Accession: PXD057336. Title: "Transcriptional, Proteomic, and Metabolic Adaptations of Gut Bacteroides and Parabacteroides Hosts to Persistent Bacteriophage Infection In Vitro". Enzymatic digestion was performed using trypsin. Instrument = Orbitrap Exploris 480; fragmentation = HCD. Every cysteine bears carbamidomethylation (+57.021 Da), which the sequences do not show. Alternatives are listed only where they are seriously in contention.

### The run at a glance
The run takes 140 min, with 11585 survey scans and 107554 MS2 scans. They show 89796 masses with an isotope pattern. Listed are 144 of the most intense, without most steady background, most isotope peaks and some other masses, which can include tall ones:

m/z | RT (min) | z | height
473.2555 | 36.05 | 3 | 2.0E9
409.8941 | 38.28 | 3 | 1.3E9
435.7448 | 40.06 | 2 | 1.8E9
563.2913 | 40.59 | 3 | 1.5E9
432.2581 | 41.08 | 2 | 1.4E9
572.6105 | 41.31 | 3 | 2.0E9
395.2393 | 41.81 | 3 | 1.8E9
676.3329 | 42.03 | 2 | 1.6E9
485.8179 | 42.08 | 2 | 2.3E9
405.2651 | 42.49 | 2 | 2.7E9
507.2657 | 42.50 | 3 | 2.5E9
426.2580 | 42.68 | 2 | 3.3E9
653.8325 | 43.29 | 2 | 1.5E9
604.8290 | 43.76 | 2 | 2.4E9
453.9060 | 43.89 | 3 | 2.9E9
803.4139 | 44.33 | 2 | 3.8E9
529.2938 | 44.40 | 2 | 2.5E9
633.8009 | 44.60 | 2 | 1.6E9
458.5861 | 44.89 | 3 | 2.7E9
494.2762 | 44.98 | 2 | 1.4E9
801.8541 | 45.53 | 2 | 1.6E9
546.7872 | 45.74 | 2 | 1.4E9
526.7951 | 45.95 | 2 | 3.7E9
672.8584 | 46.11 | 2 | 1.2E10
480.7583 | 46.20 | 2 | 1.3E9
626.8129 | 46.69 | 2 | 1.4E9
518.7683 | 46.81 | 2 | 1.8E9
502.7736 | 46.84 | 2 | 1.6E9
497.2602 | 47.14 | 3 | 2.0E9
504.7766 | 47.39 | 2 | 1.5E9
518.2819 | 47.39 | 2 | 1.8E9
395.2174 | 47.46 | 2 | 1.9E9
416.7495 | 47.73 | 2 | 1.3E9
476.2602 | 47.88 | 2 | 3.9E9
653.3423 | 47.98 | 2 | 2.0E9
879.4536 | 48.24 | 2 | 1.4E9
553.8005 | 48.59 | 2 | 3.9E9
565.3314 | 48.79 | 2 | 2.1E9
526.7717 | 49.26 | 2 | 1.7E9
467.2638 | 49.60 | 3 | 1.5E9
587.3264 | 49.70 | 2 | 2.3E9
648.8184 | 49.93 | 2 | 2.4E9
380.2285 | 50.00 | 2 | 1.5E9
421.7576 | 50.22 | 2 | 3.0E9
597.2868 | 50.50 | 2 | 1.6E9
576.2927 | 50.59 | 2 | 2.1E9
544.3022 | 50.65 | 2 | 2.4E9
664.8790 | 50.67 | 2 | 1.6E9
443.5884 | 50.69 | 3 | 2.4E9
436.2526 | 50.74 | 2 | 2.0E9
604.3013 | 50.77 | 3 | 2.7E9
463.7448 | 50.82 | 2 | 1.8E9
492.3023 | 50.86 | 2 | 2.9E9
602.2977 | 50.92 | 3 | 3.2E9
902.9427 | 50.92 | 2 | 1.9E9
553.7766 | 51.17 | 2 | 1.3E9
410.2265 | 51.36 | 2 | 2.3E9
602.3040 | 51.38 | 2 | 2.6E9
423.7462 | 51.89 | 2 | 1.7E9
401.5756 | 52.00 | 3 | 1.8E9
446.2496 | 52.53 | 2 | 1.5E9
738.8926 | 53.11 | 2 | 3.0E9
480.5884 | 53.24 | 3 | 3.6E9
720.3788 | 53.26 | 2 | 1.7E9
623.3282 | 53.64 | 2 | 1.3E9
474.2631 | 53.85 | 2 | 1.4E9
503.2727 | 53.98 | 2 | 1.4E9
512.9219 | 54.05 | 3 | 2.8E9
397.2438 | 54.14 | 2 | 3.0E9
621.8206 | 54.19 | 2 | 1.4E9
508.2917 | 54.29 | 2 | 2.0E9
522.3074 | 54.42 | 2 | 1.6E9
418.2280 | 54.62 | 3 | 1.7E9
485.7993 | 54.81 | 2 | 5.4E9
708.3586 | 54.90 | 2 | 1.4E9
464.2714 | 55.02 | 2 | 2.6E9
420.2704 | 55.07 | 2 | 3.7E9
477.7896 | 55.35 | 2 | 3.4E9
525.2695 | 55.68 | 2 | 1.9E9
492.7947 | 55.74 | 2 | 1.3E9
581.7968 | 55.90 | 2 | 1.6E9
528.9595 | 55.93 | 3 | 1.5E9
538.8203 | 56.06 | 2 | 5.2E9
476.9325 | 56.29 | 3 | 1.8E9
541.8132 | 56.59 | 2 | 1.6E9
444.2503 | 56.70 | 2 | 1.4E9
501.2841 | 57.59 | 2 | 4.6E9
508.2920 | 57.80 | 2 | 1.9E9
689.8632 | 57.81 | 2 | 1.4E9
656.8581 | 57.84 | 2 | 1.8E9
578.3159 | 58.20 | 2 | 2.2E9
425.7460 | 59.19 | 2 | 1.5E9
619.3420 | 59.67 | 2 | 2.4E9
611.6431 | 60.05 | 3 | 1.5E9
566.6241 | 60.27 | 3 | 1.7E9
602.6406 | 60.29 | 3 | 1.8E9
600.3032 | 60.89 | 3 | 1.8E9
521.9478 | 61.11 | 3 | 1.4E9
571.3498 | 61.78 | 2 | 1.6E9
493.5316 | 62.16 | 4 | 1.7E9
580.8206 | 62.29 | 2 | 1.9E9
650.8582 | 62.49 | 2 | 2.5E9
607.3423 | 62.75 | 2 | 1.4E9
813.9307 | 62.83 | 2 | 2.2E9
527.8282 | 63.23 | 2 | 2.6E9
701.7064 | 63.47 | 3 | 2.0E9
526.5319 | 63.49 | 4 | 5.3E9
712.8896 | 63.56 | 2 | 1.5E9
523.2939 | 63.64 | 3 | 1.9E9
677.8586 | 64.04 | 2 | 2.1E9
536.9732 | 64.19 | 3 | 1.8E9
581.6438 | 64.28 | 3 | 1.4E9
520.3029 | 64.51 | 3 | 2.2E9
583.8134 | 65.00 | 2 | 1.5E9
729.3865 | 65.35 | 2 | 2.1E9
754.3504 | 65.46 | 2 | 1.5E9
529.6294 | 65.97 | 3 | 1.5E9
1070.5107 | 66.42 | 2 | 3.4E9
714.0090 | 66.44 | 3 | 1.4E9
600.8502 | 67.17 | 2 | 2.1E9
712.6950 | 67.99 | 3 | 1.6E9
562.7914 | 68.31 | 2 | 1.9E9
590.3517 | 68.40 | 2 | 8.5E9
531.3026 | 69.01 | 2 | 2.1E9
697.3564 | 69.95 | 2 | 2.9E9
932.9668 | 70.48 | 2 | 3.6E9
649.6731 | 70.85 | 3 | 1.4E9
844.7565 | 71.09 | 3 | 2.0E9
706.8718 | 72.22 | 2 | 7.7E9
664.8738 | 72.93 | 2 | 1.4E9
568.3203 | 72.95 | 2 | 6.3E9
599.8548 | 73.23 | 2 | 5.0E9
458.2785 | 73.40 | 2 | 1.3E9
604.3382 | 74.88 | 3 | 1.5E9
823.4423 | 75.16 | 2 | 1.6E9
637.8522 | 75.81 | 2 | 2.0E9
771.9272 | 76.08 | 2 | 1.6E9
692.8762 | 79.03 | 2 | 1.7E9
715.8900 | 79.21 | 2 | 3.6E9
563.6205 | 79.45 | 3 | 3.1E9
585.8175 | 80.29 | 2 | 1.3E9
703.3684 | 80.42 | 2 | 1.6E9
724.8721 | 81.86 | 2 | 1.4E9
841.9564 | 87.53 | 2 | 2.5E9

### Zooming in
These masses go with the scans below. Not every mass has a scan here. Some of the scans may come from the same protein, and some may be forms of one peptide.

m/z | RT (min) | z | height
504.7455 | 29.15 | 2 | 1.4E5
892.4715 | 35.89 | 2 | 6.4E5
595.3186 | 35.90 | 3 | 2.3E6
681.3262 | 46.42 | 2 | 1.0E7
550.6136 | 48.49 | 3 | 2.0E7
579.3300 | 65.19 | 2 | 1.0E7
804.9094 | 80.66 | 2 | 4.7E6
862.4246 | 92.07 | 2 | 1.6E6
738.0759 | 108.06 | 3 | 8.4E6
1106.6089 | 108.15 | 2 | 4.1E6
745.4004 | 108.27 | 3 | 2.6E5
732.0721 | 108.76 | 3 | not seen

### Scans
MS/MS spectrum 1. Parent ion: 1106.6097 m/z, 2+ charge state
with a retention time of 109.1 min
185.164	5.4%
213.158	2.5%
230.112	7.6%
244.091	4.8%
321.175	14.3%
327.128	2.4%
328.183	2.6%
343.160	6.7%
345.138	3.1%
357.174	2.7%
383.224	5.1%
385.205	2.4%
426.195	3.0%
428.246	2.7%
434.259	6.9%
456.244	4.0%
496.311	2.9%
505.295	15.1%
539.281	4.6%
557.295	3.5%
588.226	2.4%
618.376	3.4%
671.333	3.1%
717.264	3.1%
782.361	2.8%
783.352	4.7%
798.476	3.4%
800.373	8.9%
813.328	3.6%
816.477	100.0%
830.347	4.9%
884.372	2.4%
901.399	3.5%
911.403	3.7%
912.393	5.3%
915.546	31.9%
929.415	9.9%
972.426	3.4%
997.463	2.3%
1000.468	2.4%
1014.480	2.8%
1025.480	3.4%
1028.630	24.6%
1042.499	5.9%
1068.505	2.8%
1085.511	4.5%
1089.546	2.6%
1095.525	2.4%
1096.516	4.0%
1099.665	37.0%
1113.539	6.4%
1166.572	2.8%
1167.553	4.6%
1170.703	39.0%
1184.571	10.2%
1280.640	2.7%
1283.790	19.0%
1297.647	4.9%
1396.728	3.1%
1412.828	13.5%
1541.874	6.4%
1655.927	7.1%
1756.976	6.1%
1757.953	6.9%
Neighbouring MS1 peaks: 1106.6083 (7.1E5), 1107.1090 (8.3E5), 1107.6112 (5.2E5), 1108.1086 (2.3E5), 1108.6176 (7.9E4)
Annotation:
y8	816.477
y12	1170.703
y11	1099.665
y9	915.546
y10	1028.630
y13	1283.790
y5	505.295
y3	321.175
y14	1412.828
b12	1184.571
b9	929.415
b8	800.373
internal GAT	230.112
y4	434.259
y15	1541.874
b11	1113.539
b10	1042.499
a2	185.164
b9-NH3	912.393
internal PTIA	383.224
b13	1297.647
internal NE	244.091
b8-NH3	783.352
b6-H2O	539.281
b12-NH3	1167.553
b5	456.244
b11-NH3	1096.516
b9-H2O	911.403
b6	557.295
y6	618.376
b10-NH3	1025.480
b7	671.333
internal TNE	345.138
b14	1396.728
internal PTIAI	496.311
b8-H2O	782.361
b12-H2O	1166.572
b13-NH3	1280.640
a5	428.246
internal IDGA	357.174
b3	328.183
b2	213.158
b11-H2O	1095.525
internal TNE-H2O	327.128
b4	385.205
Likeliest peptide: VIDGATNEELAALVPTIAISSK
Estimated confidence: 99%
Source protein: Glycoside hydrolase (BILFYP9_00530, A0A6N2R960, Bacteroides intestinalis)

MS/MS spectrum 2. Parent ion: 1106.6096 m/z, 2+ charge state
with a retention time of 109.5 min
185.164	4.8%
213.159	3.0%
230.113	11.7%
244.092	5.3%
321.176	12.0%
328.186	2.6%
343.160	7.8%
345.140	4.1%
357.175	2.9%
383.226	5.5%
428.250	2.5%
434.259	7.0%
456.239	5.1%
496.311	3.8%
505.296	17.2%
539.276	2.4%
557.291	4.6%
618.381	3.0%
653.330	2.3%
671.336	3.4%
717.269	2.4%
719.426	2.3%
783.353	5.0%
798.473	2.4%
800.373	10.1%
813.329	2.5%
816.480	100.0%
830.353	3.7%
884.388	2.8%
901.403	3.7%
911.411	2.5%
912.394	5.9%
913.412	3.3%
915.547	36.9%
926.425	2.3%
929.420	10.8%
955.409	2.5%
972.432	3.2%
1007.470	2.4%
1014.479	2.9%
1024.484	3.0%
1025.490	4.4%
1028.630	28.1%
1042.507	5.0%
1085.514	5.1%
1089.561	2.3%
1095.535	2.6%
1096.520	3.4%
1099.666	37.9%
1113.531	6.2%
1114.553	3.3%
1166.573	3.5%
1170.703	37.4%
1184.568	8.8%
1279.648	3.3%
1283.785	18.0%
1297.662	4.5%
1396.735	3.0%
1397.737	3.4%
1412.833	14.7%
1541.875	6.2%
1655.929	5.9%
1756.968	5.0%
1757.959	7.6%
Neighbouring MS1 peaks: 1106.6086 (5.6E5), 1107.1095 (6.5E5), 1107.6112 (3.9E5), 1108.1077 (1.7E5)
Same precursor as scan 1 and at about the same time. Recurring here: that scan's y8, y9, y10, y11, y12, y13, y14 and y15.
Annotation:
y8	816.480
y11	1099.666
y12	1170.703
y9	915.547
y10	1028.630
y13	1283.785
y5	505.296
y14	1412.833
y3	321.176
internal GAT	230.113
b9	929.420
b8	800.373
b12	1184.568
y17 13C	1757.959
y4	434.259
b11	1113.531
y15	1541.875
b9-NH3	912.394
y16	1655.929
internal PTIA	383.226
internal NE	244.092
b5	456.239
y17	1756.968
b8-NH3	783.353
b10	1042.507
a2	185.164
b6	557.291
b13	1297.662
internal TNE	345.140
internal PTIAI	496.311
b12-H2O	1166.573
b11-NH3	1096.520
b7	671.336
b14 13C	1397.737
b13-H2O	1279.648
b14	1396.735
b2	213.159
y6	618.381
b10-H2O	1024.484
internal IDGA	357.175
b3	328.186
b11-H2O	1095.535
a5	428.250
b9-H2O	911.411
b6-H2O	539.276
y8-H2O	798.473
y7	719.426
b7-H2O	653.330
Likeliest peptide: VIDGATNEELAALVPTIAISSK
Estimated confidence: 99%
Source protein: Glycoside hydrolase (BILFYP9_00530, A0A6N2R960, Bacteroides intestinalis)

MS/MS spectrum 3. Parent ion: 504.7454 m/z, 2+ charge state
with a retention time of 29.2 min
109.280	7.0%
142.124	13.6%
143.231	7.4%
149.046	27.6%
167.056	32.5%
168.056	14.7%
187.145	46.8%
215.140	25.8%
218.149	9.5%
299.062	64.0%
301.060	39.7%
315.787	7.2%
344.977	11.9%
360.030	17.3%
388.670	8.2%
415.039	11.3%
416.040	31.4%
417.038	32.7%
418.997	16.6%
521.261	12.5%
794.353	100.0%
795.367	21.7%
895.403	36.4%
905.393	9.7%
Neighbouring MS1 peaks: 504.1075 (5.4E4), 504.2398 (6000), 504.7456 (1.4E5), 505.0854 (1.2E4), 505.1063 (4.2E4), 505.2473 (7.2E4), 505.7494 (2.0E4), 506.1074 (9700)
Annotation:
y8	794.353
a2	187.145
y9	895.403
b2	215.140
y5	521.261
y2	218.149
Likeliest peptide: LTGSESSEAK
Estimated confidence: 85%
Runners-up: other (15%)
Source protein: Glycoside hydrolase (BILFYP9_00530, A0A6N2R960, Bacteroides intestinalis)

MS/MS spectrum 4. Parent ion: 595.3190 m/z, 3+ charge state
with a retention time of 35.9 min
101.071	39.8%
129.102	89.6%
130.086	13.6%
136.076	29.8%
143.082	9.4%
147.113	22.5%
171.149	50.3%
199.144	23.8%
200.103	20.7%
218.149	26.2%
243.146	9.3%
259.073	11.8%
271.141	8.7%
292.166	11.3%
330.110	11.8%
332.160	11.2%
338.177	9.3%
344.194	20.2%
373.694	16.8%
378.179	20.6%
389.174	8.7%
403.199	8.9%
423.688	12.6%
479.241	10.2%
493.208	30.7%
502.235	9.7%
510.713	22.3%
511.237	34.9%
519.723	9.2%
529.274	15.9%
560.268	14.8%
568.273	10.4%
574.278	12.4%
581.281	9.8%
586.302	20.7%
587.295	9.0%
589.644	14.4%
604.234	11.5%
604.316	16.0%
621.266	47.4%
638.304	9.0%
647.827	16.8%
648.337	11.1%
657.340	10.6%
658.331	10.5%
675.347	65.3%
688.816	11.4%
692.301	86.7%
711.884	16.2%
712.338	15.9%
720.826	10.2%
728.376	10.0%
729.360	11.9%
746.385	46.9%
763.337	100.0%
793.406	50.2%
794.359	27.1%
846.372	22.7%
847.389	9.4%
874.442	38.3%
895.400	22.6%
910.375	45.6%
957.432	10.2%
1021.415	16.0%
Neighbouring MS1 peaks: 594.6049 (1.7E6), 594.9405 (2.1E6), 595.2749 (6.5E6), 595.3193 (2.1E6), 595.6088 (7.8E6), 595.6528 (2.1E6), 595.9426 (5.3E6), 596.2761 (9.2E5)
Relative to scan 3, this peptide measures about 775.46 Da heavier. Shared peaks include that scan's y2, y8 and y9.
Annotation:
y1-H2O	129.102
a2	171.149
y15^2	793.406
immonium Y	136.076
y8	794.359
y2	218.149
b2	199.144
y9	895.400
y1	147.113
b3-H2O	344.194
y13^2	647.827
y15^3	529.274
prec-NH3^3	589.644
y1-NH3	130.086
Likeliest peptide: VVYKGTKLTGSESSEAK
Estimated confidence: 90%
Source protein: Glycoside hydrolase (BILFYP9_00530, A0A6N2R960, Bacteroides intestinalis)
Another precursor seems to contribute: KNTPYAAQM[Oxidation]AAQDCAK/3 at m/z 595.27, with b2 243.146, y3 378.179, y4 493.208, y5 621.266, b6 675.347, y6 692.301, b7 746.385, y7 763.337, b8 874.442, y8 910.375

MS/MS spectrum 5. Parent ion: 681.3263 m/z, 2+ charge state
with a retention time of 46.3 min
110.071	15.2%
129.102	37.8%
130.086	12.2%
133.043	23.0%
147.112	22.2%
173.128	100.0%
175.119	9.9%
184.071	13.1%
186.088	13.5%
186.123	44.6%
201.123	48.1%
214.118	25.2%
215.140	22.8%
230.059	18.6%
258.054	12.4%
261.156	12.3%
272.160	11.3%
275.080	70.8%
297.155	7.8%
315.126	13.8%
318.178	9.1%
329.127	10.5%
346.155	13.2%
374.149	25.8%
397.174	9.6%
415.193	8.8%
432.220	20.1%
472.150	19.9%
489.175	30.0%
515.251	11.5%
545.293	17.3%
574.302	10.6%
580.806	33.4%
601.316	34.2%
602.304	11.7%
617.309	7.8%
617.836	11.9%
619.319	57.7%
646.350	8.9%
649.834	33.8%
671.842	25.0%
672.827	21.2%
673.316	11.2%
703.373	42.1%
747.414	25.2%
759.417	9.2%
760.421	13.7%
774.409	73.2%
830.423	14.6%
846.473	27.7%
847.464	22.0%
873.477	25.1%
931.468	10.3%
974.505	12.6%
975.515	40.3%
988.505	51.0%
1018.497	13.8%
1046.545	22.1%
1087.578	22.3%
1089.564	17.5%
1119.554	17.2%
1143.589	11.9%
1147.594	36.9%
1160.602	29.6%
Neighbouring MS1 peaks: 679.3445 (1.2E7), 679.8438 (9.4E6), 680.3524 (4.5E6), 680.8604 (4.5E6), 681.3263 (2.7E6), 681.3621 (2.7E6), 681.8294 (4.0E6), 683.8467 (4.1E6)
Annotation:
y8	774.409
b2	275.080
y10	988.505
y2-H2O	186.123
y7	703.373
y1-H2O	129.102
y12^2	601.316
b4	489.175
b3	374.149
y9	873.477
a1	133.043
y11	1087.578
y1	147.112
y4	432.220
b4-NH3	472.150
a3	346.155
b2-NH3	258.054
y1-NH3	130.086
y3	318.178
y6	646.350
y4-NH3	415.193
Likeliest peptide: CNVDVAGTINNGK
Estimated confidence: 99%
Source protein: Glycoside hydrolase (BILFYP9_00530, A0A6N2R960, Bacteroides intestinalis)
Another precursor seems to contribute: SIANEVKPNFNK/2 at m/z 680.86, with b2 201.123, y2 261.156, b3 272.160, y5 619.319, y6 747.414, y9 1089.564, y10 1160.602

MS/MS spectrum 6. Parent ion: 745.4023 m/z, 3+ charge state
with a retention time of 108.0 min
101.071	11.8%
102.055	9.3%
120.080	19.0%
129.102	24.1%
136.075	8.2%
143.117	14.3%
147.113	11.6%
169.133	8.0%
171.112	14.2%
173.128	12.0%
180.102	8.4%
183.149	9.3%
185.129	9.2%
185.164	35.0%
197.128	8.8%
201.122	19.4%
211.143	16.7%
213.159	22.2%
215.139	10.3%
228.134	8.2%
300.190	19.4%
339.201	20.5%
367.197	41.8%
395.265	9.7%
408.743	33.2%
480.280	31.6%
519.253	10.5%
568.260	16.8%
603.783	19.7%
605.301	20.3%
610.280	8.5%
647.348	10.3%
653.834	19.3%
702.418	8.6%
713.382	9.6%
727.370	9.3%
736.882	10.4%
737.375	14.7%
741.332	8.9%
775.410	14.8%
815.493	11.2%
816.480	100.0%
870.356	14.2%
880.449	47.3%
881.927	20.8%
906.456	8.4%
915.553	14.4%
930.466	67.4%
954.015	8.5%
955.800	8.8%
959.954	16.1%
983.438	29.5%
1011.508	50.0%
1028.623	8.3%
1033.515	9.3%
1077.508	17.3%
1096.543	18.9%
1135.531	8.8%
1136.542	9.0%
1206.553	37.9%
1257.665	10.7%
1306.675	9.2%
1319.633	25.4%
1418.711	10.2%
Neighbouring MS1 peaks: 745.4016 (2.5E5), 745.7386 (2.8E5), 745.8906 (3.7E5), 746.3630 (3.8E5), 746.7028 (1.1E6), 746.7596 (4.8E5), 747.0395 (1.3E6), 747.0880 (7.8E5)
Annotation:
y8	816.480
y20^2	1011.508
b4-H2O	367.197
b12	1206.553
a2	185.164
y8^2	408.743
b13	1319.633
y1-H2O	129.102
b2	213.159
a3	300.190
y9	915.553
y1	147.113
b14	1418.711
immonium E	102.055
b11 13C	1136.542
b11	1135.531
y19^2	954.015
y10	1028.623
Likeliest peptide: VIDGATNEELAALVPTIAISSK with a sodium ion in place of a proton (+21.982 Da) (unlocalised)
Estimated confidence: 40%
Runners-up: other (60%)
Source protein: Glycoside hydrolase (BILFYP9_00530, A0A6N2R960, Bacteroides intestinalis), if the peptide is right

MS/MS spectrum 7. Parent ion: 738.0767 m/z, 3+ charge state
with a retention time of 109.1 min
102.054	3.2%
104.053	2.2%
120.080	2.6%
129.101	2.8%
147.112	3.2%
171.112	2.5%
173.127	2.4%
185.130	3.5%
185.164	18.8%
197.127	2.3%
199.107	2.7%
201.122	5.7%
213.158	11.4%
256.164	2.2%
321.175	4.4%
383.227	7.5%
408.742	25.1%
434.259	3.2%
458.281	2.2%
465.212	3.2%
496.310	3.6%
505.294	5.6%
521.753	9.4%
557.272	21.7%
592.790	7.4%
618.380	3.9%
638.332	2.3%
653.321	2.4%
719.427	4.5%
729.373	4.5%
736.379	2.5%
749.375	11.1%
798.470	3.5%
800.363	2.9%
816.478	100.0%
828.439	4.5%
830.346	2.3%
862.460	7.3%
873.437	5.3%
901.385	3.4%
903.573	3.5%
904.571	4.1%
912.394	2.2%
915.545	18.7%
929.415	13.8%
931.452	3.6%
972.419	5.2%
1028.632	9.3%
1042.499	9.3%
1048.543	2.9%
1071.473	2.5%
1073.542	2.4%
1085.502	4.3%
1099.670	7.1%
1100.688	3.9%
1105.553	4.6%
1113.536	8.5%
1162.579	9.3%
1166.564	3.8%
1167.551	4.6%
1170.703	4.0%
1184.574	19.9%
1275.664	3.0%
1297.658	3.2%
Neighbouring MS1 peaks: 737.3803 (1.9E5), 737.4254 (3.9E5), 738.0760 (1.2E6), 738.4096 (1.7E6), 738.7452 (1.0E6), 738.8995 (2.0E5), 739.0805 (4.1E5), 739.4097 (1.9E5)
The same neutral mass as scan 1, in a different charge state and at about the same time. Shared peaks include that scan's y4, y5, y6, y8, y9, y10, y11 and y12.
Annotation:
y8	816.478
y8^2	408.742
b12	1184.574
a2	185.164
y9	915.545
b9	929.415
b2	213.158
b10	1042.499
y10	1028.632
b11	1113.536
internal PTIA	383.227
y11	1099.670
internal IS	201.122
y5	505.294
b12-NH3	1167.551
y7	719.427
y3	321.175
y12	1170.703
y6	618.380
b12-H2O	1166.564
internal PTIAI	496.310
y8-H2O	798.470
y4	434.259
immonium E	102.054
b13	1297.658
y1	147.112
y1-H2O	129.101
internal PT	199.107
internal PT-CO	171.112
internal IS-CO	173.127
b7-H2O	653.321
internal VP	197.127
b9-NH3	912.394
internal LAA	256.164
y9^2	458.281
Likeliest peptide: VIDGATNEELAALVPTIAISSK
Estimated confidence: 99%
Source protein: Glycoside hydrolase (BILFYP9_00530, A0A6N2R960, Bacteroides intestinalis)

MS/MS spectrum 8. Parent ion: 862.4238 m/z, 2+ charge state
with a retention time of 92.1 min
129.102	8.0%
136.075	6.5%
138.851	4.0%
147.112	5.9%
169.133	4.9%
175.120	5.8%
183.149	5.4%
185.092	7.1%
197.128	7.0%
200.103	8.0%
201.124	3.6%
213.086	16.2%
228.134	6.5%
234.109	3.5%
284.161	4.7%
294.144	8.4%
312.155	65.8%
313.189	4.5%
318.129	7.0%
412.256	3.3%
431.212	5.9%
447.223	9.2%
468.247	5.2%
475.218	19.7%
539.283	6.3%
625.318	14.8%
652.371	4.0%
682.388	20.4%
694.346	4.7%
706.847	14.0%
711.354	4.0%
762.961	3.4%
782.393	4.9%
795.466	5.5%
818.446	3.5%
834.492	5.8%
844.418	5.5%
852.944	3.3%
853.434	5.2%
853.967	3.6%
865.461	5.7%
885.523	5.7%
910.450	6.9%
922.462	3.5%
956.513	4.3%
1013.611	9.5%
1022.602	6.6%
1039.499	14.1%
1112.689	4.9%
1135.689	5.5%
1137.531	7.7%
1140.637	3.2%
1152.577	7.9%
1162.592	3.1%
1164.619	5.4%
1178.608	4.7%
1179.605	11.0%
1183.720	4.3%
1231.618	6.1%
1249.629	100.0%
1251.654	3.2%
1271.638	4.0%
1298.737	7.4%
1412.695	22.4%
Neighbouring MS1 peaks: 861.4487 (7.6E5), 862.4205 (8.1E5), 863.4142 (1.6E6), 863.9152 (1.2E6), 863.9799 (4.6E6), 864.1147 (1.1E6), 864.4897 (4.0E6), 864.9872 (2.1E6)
Annotation:
y11	1249.629
b3	312.155
y12	1412.695
b4	475.218
b2	213.086
y11^2	625.318
y9	1039.499
y12^2	706.847
a4	447.223
b3-H2O	294.144
y1-H2O	129.102
y10	1152.577
a2	185.092
internal PV	197.128
y8	910.450
immonium Y	136.075
y5	539.283
y11-H2O	1231.618
y1	147.112
y4	468.247
internal PV-CO	169.133
a3	284.161
internal PIEEEL	711.354
y6	652.371
Likeliest peptide: DPVYPIEEELAGTYK
Estimated confidence: 99%
Source protein: Glycoside hydrolase (BILFYP9_00530, A0A6N2R960, Bacteroides intestinalis)

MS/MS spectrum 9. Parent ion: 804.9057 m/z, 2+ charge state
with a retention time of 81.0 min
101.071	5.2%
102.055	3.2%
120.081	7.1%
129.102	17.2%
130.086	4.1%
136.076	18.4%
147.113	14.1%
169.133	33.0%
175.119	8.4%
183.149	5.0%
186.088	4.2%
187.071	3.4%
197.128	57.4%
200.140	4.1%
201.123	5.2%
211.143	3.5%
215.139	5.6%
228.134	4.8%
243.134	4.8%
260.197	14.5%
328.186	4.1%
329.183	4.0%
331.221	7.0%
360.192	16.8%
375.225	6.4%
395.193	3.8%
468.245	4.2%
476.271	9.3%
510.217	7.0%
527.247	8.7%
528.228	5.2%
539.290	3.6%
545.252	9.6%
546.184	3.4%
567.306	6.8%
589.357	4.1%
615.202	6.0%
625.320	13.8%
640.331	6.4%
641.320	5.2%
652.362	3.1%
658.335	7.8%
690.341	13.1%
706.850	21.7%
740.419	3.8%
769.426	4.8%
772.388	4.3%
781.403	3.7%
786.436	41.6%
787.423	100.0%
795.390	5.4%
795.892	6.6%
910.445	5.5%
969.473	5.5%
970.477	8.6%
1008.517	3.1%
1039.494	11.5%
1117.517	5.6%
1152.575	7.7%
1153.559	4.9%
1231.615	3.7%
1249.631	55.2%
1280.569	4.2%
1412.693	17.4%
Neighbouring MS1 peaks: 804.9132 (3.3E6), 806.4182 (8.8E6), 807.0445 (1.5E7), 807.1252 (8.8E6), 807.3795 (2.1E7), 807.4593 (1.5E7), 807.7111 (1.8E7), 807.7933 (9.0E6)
Compared with scan 8, the neutral mass is about 115.04 Da lighter. The peaks in common include scan 8's y6, y8, y9, y10, y11, y11^2, y12 and y12^2. Moved by the same mass: scan 8's b4 to 360.192 (b3 here).
Annotation:
b2	197.128
y11	1249.631
a2	169.133
y12^2	706.850
immonium Y	136.076
y12	1412.693
y1-H2O	129.102
b3	360.192
y1	147.113
y11^2	625.320
y9	1039.494
y10	1152.575
internal IE-CO	215.139
y8	910.445
internal PI-CO	183.149
internal IE	243.134
y4	468.245
y1-NH3	130.086
y11-H2O	1231.615
y7	781.403
internal PI	211.143
immonium E	102.055
y6	652.362
Likeliest peptide: PVYPIEEELAGTYK
Estimated confidence: 99%
Source protein: Glycoside hydrolase (BILFYP9_00530, A0A6N2R960, Bacteroides intestinalis)

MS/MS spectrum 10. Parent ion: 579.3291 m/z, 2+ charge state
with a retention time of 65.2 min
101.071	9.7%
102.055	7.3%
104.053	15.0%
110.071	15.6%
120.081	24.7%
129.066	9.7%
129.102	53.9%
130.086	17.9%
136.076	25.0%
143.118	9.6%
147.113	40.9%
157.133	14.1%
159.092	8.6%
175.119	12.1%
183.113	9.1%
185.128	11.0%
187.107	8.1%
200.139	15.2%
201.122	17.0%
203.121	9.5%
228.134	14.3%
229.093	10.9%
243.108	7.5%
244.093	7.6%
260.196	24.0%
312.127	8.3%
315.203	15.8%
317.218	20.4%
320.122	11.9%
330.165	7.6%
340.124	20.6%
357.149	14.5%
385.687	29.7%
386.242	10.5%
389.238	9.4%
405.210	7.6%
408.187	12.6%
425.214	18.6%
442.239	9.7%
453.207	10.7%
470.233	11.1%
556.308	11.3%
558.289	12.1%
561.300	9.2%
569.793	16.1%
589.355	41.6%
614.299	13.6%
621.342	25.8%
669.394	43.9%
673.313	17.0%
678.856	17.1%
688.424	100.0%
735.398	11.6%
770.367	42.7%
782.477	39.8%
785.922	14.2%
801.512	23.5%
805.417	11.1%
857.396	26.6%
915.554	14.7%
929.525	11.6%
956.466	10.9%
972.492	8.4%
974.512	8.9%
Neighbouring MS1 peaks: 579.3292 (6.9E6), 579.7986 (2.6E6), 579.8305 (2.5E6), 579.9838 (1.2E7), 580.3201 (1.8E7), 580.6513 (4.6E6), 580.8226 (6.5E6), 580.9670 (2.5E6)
Annotation:
y6	688.424
y1-H2O	129.102
y5	589.355
y1	147.113
y2	260.196
y7	801.512
b4-NH3	340.124
y1-NH3	130.086
y8	915.554
b4	357.149
b5	470.233
b5-NH3	453.207
a5	442.239
b2	129.066
a2	101.071
y3	389.238
internal SLE	330.165
b3	243.108
immonium E	102.055
Likeliest peptide: AGNNIVSLELK
Estimated confidence: 99%
Source protein: Glycoside hydrolase (BILFYP9_00530, A0A6N2R960, Bacteroides intestinalis)
Another precursor seems to contribute: KNELALIVSPDGDAPAK/3 at m/z 579.98, with y3 315.203, y4 386.242, b5 556.308, y6 558.289, b6 669.394, y7 673.313, y8 770.367, b7 782.477, y9 857.396, y10 956.466

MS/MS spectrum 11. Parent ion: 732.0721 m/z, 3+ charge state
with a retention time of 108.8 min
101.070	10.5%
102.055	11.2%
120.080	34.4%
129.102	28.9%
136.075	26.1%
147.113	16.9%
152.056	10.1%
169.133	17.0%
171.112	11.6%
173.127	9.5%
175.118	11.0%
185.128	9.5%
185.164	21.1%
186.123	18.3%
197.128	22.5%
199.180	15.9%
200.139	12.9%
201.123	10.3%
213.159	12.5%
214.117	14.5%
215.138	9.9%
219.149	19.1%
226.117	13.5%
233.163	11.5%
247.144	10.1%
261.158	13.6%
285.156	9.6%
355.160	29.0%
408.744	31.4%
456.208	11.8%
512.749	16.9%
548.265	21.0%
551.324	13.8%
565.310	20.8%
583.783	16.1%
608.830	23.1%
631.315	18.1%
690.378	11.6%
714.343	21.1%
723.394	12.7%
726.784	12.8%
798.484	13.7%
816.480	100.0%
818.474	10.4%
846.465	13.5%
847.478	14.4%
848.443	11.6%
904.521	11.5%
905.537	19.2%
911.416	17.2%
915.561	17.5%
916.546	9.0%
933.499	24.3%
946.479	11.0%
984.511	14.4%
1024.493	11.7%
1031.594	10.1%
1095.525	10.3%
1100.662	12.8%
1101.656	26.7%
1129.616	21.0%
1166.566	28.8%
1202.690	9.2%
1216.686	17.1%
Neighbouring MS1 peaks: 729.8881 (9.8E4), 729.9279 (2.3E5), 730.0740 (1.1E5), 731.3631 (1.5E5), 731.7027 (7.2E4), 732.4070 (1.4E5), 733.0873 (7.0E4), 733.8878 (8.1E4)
Annotation:
y8	816.480
y8^2	408.744
y1-H2O	129.102
b12	1166.566
a2	185.164
b9	911.416
y1	147.113
b2	213.159
b10	1024.493
immonium E	102.055
b11	1095.525
Likeliest peptide: VID[Dehydrated]GATNEELAALVPTIAISSK
Estimated confidence: 15%
Runners-up: VIDGAT[Dehydrated]NEELAALVPTIAISSK (10%); VIDGATNE[Dehydrated]ELAALVPTIAISSK (5%); VIDGATNEE[Dehydrated]LAALVPTIAISSK (5%); other (65%)
Source protein: Glycoside hydrolase (BILFYP9_00530, A0A6N2R960, Bacteroides intestinalis), if the peptide is right

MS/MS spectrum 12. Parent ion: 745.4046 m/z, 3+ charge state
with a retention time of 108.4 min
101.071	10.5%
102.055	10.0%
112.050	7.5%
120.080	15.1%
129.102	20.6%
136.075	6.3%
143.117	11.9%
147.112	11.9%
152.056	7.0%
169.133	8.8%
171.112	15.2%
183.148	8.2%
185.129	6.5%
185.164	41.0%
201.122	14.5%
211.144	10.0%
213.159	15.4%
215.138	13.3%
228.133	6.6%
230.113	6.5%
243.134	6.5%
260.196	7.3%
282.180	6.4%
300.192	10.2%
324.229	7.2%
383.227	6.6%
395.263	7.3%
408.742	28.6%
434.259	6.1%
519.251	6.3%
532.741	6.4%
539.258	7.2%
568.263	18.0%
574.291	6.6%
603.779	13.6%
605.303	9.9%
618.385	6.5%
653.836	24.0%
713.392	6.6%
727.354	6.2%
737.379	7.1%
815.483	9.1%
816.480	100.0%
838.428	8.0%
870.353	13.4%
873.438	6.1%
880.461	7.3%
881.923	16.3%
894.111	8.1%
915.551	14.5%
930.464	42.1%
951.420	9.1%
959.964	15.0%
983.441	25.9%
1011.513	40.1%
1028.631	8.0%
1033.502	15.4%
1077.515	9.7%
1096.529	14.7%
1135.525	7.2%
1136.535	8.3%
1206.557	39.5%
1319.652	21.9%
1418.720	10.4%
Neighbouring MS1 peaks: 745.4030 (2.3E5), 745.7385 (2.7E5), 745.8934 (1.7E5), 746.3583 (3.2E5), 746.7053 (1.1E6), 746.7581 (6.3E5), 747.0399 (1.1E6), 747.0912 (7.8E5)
Annotation:
y8	816.480
a2	185.164
y20^2	1011.513
b12	1206.557
y8^2	408.742
b13	1319.652
y1-H2O	129.102
b2	213.159
internal IS	201.122
y9	915.551
internal TI	215.138
y1	147.112
b14	1418.720
a3	300.192
immonium E	102.055
b9	951.420
b11 13C	1136.535
y10	1028.631
b11	1135.525
internal PTIA	383.227
internal GAT	230.113
y6	618.385
internal EL	243.134
internal LA	185.129
y4	434.259
Likeliest peptide: VIDGATNEELAALVPTIAISSK + a sodium ion in place of a proton (+21.982 Da) (site open)
Estimated confidence: 40%
Runners-up: other (60%)
Source protein: Glycoside hydrolase (BILFYP9_00530, A0A6N2R960, Bacteroides intestinalis), if the peptide is right

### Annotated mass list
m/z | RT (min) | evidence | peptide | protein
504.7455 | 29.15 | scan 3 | LTGSESSEAK | Glycoside hydrolase (A0A6N2R960)
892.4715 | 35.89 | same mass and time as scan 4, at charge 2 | VVYKGTKLTGSESSEAK | Glycoside hydrolase (A0A6N2R960)
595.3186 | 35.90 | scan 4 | VVYKGTKLTGSESSEAK | Glycoside hydrolase (A0A6N2R960)
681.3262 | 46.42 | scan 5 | CNVDVAGTINNGK | Glycoside hydrolase (A0A6N2R960)
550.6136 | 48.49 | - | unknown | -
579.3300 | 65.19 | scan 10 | AGNNIVSLELK | Glycoside hydrolase (A0A6N2R960)
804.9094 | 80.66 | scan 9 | PVYPIEEELAGTYK | Glycoside hydrolase (A0A6N2R960)
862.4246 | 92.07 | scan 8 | DPVYPIEEELAGTYK | Glycoside hydrolase (A0A6N2R960)
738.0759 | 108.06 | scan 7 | VIDGATNEELAALVPTIAISSK | Glycoside hydrolase (A0A6N2R960)
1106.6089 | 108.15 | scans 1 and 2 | VIDGATNEELAALVPTIAISSK | Glycoside hydrolase (A0A6N2R960)
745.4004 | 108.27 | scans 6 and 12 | VIDGATNEELAALVPTIAISSK, carrying a sodium ion in place of a proton (+21.982 Da) at an undetermined site (only a guess) | Glycoside hydrolase (A0A6N2R960), if the peptide is right
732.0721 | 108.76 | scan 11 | VID[Dehydrated]GATNEELAALVPTIAISSK (only a guess) | Glycoside hydrolase (A0A6N2R960), if the peptide is right

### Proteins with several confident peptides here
- Scans 1, 2, 3, 4, 5, 7, 8, 9 and 10: 7 peptides of Glycoside hydrolase (BILFYP9_00530, A0A6N2R960, Bacteroides intestinalis). These scans cover residues 26-40, 65-75, 116-128, 146-162 and 191-212 of its 498 residues. Scans 6, 11 and 12 may belong here too.